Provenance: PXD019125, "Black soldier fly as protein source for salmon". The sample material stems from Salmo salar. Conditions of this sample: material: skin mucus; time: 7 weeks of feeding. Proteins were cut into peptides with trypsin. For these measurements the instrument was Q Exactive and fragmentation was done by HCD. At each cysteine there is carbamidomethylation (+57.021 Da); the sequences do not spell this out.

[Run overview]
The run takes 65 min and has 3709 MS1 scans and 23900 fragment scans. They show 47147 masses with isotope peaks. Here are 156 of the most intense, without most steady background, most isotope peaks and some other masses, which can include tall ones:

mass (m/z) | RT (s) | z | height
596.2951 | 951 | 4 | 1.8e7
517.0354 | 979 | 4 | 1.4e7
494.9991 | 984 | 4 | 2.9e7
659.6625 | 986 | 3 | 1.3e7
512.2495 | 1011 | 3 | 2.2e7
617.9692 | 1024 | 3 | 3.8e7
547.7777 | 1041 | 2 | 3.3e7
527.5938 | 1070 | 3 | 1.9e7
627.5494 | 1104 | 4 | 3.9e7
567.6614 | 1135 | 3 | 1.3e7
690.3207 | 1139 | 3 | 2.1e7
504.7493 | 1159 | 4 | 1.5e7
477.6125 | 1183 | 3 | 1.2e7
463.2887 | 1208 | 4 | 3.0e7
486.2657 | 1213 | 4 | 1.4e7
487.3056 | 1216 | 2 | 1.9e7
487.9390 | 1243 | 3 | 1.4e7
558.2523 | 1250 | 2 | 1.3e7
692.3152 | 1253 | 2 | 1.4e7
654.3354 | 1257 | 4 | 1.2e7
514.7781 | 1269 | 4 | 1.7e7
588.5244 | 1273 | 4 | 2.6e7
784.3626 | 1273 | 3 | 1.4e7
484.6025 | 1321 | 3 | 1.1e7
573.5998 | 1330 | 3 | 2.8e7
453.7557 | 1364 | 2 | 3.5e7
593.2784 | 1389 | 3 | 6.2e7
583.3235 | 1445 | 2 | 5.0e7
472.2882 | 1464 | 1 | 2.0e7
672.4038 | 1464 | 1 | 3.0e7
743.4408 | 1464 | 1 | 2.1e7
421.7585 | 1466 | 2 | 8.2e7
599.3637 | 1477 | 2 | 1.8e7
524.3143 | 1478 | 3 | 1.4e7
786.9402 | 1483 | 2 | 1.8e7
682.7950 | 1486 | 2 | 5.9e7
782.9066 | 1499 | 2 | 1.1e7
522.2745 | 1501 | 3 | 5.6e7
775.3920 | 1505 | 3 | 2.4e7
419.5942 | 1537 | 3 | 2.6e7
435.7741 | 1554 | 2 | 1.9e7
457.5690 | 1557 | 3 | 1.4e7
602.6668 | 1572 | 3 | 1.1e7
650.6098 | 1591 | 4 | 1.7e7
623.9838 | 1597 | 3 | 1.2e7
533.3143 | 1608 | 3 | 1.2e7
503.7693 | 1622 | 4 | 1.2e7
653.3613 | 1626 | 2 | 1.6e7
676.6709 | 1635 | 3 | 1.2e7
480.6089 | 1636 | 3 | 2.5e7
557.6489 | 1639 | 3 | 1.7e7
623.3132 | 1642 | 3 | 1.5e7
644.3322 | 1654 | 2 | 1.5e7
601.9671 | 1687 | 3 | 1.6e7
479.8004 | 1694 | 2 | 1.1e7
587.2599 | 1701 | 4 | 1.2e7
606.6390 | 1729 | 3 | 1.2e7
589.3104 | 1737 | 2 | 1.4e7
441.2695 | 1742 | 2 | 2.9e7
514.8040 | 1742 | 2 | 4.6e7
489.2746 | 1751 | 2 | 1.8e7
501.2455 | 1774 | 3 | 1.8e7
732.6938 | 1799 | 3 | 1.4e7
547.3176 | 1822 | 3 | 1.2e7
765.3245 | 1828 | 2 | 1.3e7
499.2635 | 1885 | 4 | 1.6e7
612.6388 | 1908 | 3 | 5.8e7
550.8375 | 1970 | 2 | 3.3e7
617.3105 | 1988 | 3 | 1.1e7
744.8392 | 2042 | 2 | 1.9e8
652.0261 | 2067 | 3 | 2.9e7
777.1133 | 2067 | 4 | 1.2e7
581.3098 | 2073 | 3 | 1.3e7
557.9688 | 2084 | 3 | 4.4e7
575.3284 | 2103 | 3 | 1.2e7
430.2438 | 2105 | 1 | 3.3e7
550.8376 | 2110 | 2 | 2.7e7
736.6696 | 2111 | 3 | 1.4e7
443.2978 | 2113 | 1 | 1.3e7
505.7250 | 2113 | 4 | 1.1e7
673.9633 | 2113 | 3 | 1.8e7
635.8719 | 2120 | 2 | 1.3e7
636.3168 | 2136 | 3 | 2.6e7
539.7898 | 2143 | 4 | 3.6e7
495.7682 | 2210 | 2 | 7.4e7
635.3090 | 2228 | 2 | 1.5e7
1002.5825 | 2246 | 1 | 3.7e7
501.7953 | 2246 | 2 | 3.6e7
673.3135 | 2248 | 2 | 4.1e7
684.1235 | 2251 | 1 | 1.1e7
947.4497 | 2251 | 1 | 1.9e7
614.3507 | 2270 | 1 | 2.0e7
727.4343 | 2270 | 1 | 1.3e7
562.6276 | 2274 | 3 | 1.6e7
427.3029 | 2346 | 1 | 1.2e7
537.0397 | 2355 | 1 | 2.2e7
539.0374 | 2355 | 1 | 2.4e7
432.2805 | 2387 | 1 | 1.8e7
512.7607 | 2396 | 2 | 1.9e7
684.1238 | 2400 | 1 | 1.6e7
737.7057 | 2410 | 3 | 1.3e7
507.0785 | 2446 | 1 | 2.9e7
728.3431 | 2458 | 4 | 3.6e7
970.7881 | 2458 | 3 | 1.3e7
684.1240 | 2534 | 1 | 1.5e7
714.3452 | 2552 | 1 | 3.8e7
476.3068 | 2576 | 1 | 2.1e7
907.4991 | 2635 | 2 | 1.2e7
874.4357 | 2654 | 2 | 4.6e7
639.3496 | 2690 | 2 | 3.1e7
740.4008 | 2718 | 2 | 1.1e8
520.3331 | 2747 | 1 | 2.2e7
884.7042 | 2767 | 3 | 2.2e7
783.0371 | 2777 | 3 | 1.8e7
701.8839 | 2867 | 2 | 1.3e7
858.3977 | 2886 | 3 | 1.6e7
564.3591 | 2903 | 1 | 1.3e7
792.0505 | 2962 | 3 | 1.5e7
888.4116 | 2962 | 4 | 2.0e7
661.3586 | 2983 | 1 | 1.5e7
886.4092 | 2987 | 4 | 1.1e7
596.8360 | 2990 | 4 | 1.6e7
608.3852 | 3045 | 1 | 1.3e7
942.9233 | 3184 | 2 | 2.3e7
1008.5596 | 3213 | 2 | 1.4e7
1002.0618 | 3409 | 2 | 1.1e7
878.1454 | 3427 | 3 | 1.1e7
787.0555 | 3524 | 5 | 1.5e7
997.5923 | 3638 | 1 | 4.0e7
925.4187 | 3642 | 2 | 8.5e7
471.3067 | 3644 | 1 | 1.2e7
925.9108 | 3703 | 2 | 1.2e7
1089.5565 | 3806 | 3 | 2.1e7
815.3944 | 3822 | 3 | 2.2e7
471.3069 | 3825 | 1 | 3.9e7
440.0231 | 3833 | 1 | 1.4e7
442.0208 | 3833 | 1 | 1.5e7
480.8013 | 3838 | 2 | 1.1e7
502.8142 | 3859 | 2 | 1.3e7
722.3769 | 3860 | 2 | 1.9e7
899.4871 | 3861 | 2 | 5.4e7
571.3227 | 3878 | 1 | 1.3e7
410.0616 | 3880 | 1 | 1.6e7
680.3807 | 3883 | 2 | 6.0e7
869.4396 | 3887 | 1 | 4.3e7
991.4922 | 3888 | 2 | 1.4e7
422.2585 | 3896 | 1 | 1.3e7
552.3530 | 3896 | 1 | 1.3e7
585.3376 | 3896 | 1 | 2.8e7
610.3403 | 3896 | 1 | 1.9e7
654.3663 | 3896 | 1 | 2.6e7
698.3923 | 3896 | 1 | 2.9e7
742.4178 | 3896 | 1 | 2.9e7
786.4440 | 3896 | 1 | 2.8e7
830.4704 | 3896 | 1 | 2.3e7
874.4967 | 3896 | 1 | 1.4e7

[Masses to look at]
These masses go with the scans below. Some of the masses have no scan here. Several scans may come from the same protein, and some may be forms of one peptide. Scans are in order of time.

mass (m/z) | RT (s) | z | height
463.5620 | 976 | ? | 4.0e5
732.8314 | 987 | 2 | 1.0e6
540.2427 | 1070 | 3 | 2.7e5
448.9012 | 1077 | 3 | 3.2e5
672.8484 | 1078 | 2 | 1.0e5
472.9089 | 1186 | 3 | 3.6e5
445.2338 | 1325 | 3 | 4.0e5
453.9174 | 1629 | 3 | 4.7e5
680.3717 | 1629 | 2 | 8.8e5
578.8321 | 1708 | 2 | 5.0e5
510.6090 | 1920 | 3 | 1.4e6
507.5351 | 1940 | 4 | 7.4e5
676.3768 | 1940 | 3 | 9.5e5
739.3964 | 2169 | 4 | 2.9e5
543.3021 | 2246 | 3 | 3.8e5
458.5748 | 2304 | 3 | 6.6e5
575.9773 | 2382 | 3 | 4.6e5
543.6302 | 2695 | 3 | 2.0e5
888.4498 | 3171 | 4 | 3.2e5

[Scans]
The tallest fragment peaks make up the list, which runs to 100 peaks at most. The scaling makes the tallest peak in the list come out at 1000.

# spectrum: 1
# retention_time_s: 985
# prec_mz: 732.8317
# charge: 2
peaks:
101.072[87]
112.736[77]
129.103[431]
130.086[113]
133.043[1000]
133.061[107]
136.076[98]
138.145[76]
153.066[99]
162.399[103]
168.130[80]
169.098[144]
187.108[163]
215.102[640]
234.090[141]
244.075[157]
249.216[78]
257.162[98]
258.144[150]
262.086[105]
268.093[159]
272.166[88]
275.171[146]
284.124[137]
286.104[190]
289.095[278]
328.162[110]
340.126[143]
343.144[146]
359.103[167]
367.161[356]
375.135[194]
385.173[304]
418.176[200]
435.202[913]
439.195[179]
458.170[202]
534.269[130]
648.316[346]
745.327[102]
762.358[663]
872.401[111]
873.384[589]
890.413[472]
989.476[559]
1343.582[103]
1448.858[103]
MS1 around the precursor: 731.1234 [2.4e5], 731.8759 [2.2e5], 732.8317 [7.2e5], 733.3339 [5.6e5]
Hits:
- VDCTVQNNVCQK (secure)
Ions assigned: Imm-Q (101.072), y1-H2O (129.103), y1-NH3 (130.086), Imm-C(cam) (133.043), a2 (187.108), b2 (215.102), int CT-CO (234.090), int CT-H2O (244.075), y2-H2O (257.162), y2-NH3 (258.144), int CT (262.086), y2 (275.171), int CQ (289.095), int NNV (328.162), b3 (375.135), y3-NH3 (418.176), y3 (435.202), b4-H2O (458.170), y4 (534.269), y5 (648.316), y6-NH3 (745.327), y6 (762.358), y7-NH3 (873.384), y7 (890.413), y8 (989.476)

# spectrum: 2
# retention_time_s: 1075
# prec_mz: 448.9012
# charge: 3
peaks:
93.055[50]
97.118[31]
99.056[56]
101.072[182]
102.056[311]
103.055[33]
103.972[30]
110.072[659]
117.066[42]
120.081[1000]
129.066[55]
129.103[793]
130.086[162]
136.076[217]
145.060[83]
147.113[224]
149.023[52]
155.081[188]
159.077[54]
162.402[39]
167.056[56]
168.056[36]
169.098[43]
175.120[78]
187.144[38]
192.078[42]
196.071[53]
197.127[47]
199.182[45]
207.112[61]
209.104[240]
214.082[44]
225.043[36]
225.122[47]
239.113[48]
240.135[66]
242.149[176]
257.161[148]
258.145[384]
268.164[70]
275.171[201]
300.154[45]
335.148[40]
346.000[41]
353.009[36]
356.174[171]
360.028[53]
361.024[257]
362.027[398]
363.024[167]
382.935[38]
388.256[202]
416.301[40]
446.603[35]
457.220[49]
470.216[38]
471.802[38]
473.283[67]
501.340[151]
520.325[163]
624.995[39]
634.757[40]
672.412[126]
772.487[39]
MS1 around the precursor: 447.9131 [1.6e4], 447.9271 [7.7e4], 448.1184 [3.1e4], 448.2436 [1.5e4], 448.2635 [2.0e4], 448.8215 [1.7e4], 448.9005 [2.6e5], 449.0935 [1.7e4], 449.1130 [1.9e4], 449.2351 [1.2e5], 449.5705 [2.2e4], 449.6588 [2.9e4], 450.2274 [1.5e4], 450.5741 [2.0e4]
Hits:
- FAHTNSGELLQK (secure)
Ions assigned: Imm-Q (101.072), Imm-E (102.056), Imm-H (110.072), Imm-F (120.081), y1-H2O (129.103), y1-NH3 (130.086), y1 (147.113), y2-H2O (257.161), y2-NH3 (258.145), y2 (275.171), int GEL (300.154), b3 (356.174), y3 (388.256), b4 (457.220), b9-H2O²⁺ (470.216), y4 (501.340)

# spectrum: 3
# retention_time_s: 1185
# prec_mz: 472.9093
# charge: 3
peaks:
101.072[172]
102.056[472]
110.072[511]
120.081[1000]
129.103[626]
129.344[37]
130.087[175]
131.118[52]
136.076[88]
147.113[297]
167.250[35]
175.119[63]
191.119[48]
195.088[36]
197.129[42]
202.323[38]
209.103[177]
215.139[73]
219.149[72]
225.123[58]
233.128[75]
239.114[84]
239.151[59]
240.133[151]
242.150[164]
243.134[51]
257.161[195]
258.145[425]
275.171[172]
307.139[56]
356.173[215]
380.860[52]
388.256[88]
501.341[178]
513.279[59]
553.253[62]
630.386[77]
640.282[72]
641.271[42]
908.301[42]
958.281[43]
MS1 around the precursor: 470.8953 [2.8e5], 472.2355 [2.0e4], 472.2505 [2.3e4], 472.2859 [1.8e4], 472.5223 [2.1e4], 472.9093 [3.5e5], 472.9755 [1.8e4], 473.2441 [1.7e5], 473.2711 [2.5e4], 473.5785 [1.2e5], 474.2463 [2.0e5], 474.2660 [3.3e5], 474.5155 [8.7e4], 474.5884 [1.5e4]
Hits:
- FAHTNSEELLQK (secure)
Ions assigned: Imm-Q (101.072), Imm-E (102.056), Imm-H (110.072), Imm-F (120.081), y1-H2O (129.103), y1-NH3 (130.087), y1 (147.113), a2 (191.119), int AH (209.103), int EL-CO (215.139), int EL-H2O (225.123), int HT (239.114), int LQ (242.150), int EL (243.134), y2-H2O (257.161), y2-NH3 (258.145), y2 (275.171), b3 (356.173), y3 (388.256), y4 (501.341), b5-H2O (553.253), y5 (630.386), b6-H2O (640.282), b6-NH3 (641.271)

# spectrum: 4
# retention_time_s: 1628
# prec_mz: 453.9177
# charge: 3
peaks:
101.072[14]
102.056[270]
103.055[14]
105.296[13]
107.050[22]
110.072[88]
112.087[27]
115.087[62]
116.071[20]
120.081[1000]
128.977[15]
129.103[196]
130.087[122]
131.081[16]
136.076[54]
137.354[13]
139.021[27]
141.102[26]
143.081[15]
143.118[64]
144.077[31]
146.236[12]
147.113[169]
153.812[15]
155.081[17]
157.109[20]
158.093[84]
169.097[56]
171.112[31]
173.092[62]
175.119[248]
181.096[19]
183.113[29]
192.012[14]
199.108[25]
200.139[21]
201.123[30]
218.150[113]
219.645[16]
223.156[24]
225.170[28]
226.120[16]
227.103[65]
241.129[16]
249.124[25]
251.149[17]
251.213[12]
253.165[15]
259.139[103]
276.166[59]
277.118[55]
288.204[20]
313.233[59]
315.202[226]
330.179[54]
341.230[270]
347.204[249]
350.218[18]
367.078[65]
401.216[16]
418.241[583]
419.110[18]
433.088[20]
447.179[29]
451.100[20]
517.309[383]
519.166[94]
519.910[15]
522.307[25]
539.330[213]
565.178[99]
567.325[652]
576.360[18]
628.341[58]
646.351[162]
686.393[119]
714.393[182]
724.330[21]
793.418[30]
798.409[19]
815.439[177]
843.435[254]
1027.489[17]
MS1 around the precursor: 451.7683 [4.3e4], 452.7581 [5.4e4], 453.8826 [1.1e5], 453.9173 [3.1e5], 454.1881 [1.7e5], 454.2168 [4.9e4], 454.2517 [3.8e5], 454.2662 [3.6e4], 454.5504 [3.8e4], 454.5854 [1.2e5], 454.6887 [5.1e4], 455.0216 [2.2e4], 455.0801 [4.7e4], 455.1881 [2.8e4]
Hits:
- RLAPEFEVAATR (secure)
Ions assigned: Imm-E (102.056), Imm-R-NH3 (112.087), int AA-CO (115.087), Imm-F (120.081), int AP-CO (141.102), int AA (143.081), int VA-CO (143.118), int AT-H2O (155.081), y1-H2O (157.109), y1-NH3 (158.093), int AP (169.097), int VA (171.112), int AT (173.092), y1 (175.119), int PE-CO (199.108), b4²⁺ (219.645), int PE (227.103), int EF-CO (249.124), b2-NH3 (253.165), y2-NH3 (259.139), y2 (276.166), int EF (277.118), a3 (313.233), y3-NH3 (330.179), b3 (341.230), y3 (347.204), y4-NH3 (401.216), y4 (418.241), y5 (517.309), a5 (539.330), b5 (567.325), y6-H2O (628.341), y6 (646.351), b6 (714.393), y7 (793.418), a7 (815.439), b7 (843.435)

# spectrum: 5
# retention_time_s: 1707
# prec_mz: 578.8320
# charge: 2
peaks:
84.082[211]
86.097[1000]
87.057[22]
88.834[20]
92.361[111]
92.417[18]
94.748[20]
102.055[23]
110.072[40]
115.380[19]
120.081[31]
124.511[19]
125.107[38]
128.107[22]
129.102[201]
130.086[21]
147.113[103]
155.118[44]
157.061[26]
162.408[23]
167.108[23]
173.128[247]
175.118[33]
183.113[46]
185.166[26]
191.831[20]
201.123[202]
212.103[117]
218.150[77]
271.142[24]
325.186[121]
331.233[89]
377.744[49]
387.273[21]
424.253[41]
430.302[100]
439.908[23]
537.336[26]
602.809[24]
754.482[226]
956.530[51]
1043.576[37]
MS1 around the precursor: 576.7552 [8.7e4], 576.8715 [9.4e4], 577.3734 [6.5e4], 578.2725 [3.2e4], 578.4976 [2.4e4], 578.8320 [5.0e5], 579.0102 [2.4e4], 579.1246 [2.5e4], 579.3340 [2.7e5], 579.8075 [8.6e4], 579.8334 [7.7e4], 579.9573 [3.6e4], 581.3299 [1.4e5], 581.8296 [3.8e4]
Hits:
- LSSDPNIVIAK (secure)
Ions assigned: Imm-K-NH3 (84.082), Imm-L/I (86.097), Imm-N (87.057), y1-H2O (129.102), y1-NH3 (130.086), y1 (147.113), a2 (173.128), b2-H2O (183.113), b2 (201.123), int PN (212.103), y2 (218.150), int PNI (325.186), y3 (331.233), y7²⁺ (377.744), int PNIV (424.253), y4 (430.302), int PNIVI (537.336), y7 (754.482), y10 (1043.576)

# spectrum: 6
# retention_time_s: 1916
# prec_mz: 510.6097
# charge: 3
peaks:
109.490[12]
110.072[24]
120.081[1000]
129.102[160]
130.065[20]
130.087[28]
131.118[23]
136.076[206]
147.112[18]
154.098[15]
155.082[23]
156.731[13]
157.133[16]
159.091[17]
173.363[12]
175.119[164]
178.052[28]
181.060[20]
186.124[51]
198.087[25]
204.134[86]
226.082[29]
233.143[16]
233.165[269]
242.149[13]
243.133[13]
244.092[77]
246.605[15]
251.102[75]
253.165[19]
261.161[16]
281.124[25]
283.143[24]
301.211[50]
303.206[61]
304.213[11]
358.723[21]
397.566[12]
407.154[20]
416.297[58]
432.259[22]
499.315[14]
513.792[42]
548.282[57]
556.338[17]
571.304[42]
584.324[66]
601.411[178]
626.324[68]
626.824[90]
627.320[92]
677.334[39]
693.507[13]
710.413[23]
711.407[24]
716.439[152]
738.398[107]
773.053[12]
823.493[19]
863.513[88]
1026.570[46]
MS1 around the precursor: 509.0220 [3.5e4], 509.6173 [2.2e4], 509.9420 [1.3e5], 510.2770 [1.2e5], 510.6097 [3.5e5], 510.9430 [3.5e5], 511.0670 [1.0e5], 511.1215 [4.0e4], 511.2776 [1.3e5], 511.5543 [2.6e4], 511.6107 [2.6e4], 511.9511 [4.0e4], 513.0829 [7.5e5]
Hits:
- FLQDYFDGKLKR (secure)
Ions assigned: Imm-F (120.081), Imm-Y (136.076), y1 (175.119), int GK (186.124), a2 (233.165), int LQ (242.149), int QD (244.092), b2 (261.161), y5²⁺ (301.211), y6²⁺ (358.723), int QDY (407.154), y3 (416.297), y7²⁺ (432.259), y8²⁺ (513.792), y9²⁺ (571.304), y5 (601.411), y10-H2O²⁺ (626.324), y10-NH3²⁺ (626.824), y10-NH3²⁺ iso1 (627.320), y6 (716.439), y7 (863.513), y8 (1026.570)

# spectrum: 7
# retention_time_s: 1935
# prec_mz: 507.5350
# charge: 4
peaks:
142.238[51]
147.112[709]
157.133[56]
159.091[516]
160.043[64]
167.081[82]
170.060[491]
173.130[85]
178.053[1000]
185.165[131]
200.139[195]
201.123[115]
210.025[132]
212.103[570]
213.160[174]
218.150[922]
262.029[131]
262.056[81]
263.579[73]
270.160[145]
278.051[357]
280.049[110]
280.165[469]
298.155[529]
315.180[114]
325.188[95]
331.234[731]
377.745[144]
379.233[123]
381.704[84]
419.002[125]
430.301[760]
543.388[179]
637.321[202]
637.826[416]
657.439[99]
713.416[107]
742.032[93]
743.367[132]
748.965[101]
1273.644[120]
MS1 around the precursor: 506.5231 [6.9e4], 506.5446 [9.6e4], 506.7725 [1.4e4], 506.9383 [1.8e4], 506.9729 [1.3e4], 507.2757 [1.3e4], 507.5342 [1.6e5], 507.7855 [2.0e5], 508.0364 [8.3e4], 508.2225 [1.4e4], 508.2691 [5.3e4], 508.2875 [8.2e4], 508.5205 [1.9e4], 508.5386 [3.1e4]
Against scan 5, this peptide measures about 870.46 Da heavier. Recurring here: that scan's y1, y2, y3, y4 and y7²⁺.
Hits:
- WKELGEKLSSDPNIVIAK (secure)
Ions assigned: y1 (147.112), Imm-W (159.091), int IV-CO (185.165), y2-H2O (200.139), y2-NH3 (201.123), int PN (212.103), int IV (213.160), y2 (218.150), b2-NH3 (298.155), b2 (315.180), int PNI (325.188), y3 (331.234), y7²⁺ (377.745), y4 (430.301), y5 (543.388), b11²⁺ (637.321), y6 (657.439), b6 (743.367), b11 (1273.644)

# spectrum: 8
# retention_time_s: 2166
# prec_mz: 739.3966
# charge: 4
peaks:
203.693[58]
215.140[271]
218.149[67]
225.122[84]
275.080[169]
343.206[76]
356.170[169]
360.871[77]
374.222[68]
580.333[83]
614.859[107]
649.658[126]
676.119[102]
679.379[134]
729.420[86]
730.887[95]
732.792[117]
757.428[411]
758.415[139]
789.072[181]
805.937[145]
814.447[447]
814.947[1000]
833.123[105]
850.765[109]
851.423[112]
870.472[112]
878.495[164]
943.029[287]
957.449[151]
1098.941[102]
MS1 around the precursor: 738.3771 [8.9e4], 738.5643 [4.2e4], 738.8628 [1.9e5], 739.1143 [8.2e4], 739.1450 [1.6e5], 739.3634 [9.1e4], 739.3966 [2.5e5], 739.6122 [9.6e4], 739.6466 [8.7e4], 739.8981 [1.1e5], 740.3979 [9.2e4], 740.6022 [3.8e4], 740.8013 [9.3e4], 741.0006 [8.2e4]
Hits:
- FAHTNSGELLQKNGVEGEGIILFRPAR selected as M+1 (probable)
Ions assigned: y3 (343.206), b3 (356.170), y11²⁺ (614.859), y12²⁺ (679.379), y14²⁺ (757.428), y15-NH3²⁺ (805.937), y15²⁺ (814.447), y15²⁺ iso1 (814.947), y23³⁺ (833.123), y16²⁺ (878.495), b9 (957.449)

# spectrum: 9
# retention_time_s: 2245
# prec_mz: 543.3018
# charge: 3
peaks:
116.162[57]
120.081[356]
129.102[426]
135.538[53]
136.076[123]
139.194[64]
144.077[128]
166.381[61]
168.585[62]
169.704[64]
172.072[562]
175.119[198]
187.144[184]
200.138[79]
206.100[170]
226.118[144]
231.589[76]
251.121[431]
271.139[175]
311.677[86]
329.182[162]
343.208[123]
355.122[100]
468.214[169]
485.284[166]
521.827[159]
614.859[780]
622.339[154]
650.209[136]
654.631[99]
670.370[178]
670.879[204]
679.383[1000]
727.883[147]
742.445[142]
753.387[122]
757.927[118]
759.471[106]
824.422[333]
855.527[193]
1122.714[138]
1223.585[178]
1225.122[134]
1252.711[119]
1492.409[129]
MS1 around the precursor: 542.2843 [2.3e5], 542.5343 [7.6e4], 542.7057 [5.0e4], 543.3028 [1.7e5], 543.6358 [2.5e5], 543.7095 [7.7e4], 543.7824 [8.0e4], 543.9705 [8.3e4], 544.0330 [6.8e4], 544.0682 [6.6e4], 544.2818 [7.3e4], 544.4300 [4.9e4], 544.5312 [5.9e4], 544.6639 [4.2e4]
Hits:
- NGVEGEGIILFRPAR (secure)
Ions assigned: Imm-F (120.081), a2 (144.077), b2 (172.072), y1 (175.119), b3 (271.139), y3 (343.208), y9²⁺ (521.827), y11²⁺ (614.859), y12-H2O²⁺ (670.370), y12-NH3²⁺ (670.879), y12²⁺ (679.383), y6-NH3 (742.445), y6 (759.471), y7-NH3 (855.527)
Likely interfering peptide: MFTINLTKGNDIAMHVNPR/4 at m/z 543.78, with y4 (485.284), y5 (622.339), y6 (753.387), y7 (824.422), y11 (1223.585)

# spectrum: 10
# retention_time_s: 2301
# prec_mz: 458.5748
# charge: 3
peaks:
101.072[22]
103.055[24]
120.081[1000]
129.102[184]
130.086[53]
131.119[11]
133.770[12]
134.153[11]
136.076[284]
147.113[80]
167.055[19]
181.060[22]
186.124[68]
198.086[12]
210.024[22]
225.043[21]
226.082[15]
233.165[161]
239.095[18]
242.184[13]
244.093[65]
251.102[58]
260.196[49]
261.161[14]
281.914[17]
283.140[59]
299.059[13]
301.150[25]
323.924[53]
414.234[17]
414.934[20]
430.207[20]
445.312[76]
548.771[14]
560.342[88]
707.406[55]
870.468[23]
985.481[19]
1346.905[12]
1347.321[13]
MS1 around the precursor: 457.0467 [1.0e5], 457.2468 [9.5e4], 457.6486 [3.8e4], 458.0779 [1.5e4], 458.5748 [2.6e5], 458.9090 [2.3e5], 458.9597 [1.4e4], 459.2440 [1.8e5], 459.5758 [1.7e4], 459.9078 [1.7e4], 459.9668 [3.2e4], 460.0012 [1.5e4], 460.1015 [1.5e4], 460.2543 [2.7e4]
Compared with scan 6, the neutral mass is about 156.10 Da lighter. Recurring here: that scan's b2. Moved by the same mass: that scan's y3 to 260.196 (y2 here), y5 to 445.312 (y4 here), y6 to 560.342 (y5 here), y7 to 707.406 (y6 here), y8 to 870.468 (y7 here).
Hits:
- FLQDYFDGKLK (secure)
Ions assigned: Imm-Q (101.072), Imm-F (120.081), y1-H2O (129.102), y1-NH3 (130.086), Imm-Y (136.076), y1 (147.113), int GK (186.124), a2 (233.165), y2-H2O (242.184), int QD (244.093), y2 (260.196), b2 (261.161), int DGK (301.150), int DGKL (414.234), y4 (445.312), y9-NH3²⁺ (548.771), y5 (560.342), y6 (707.406), y7 (870.468), y8 (985.481)

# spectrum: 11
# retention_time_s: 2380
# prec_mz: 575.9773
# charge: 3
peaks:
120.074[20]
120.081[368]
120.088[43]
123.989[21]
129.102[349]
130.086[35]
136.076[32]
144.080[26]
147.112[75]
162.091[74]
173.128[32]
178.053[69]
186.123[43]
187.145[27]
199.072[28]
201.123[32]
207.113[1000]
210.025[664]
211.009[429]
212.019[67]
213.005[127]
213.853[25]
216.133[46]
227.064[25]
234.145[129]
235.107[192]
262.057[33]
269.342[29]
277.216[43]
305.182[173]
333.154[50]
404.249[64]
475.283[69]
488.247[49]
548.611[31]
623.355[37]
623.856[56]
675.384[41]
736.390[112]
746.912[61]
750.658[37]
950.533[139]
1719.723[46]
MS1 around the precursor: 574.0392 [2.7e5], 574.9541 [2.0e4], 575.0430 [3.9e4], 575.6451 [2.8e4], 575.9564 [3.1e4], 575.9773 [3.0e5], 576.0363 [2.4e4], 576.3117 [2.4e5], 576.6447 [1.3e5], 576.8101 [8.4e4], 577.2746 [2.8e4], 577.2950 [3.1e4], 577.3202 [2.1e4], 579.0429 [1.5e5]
Hits:
- SFLDQGKTLNFAVASK (secure)
Ions assigned: Imm-F (120.081), y1-H2O (129.102), y1-NH3 (130.086), y1 (147.112), int GK (186.123), a2 (207.113), y2-H2O (216.133), y2 (234.145), b2 (235.107), y3 (305.182), int NFA (333.154), y4 (404.249), y5 (475.283), y12-H2O²⁺ (623.355), y12-H2O²⁺ iso1 (623.856), y7 (736.390), y9 (950.533)

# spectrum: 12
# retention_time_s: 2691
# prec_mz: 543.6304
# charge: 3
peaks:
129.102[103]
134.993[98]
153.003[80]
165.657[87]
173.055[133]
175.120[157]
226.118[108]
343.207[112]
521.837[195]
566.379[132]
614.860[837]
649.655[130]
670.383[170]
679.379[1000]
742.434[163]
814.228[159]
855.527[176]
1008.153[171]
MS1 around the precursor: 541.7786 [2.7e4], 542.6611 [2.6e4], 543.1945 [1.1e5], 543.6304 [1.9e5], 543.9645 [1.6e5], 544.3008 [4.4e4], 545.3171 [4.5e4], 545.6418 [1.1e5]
Compared with scan 9, this peptide measures about 0.99 Da heavier. Recurring here: scan 9's y1, y3, y11²⁺ and y12²⁺. Moved by the same mass: that scan's b2 to 173.055.
Hits:
- N[+0.9840]GVEGEGIILFRPAR (probable)
Ions assigned: b2 (173.055), y1 (175.120), y3 (343.207), y11²⁺ (614.860), y12-H2O²⁺ (670.383), y12²⁺ (679.379), y6-NH3 (742.434), y7-NH3 (855.527)

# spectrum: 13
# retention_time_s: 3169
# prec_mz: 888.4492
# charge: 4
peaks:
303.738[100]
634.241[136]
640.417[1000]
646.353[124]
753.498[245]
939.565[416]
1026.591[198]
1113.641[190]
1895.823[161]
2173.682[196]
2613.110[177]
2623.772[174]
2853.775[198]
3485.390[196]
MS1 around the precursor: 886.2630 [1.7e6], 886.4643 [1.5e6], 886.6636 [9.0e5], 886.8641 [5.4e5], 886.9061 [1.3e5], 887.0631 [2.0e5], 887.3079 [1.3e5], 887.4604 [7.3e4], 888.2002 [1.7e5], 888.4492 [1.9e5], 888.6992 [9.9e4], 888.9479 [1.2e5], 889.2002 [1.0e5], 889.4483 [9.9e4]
Hits:
- TLNFAVASKNSFSHDISEMGLDASSGELPVVGIR selected as M+2 (uncertain)
Ions assigned: y6 (640.417), b6 (646.353), y7 (753.498), y9 (939.565), y10 (1026.591), y11 (1113.641)

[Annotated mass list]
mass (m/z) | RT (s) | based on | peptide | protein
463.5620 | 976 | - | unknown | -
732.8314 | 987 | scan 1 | VDCTVQNNVCQK | pdia3
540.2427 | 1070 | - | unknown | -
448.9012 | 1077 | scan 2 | FAHTNSGELLQK | pdia3
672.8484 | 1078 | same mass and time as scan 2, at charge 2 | FAHTNSGELLQK | pdia3
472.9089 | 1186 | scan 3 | FAHTNSEELLQK | a variant or close relative of pdia3
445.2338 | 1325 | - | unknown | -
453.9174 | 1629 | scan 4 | RLAPEFEVAATR | pdia3
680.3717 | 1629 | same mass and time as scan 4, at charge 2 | RLAPEFEVAATR | pdia3
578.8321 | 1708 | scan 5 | LSSDPNIVIAK | pdia3
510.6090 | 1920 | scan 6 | FLQDYFDGKLKR | pdia3
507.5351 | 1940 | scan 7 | WKELGEKLSSDPNIVIAK | pdia3
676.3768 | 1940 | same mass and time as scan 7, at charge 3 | WKELGEKLSSDPNIVIAK | pdia3
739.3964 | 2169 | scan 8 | FAHTNSGELLQKNGVEGEGIILFRPAR selected as M+1 | pdia3
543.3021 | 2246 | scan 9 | NGVEGEGIILFRPAR | pdia3
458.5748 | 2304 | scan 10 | FLQDYFDGKLK | pdia3
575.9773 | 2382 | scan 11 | SFLDQGKTLNFAVASK | pdia3
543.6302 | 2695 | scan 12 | N[+0.9840]GVEGEGIILFRPAR | pdia3
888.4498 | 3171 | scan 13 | TLNFAVASKNSFSHDISEMGLDASSGELPVVGIR selected as M+2 (uncertain) | pdia3, if the peptide is right

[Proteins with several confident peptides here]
- Scans 1, 2, 3, 4, 5, 6, 7, 8, 9, 10, 11 and 12: 11 peptides of Protein disulfide-isomerase (pdia3, D0QEL0) or of its close relatives. Scan 13 may belong here too.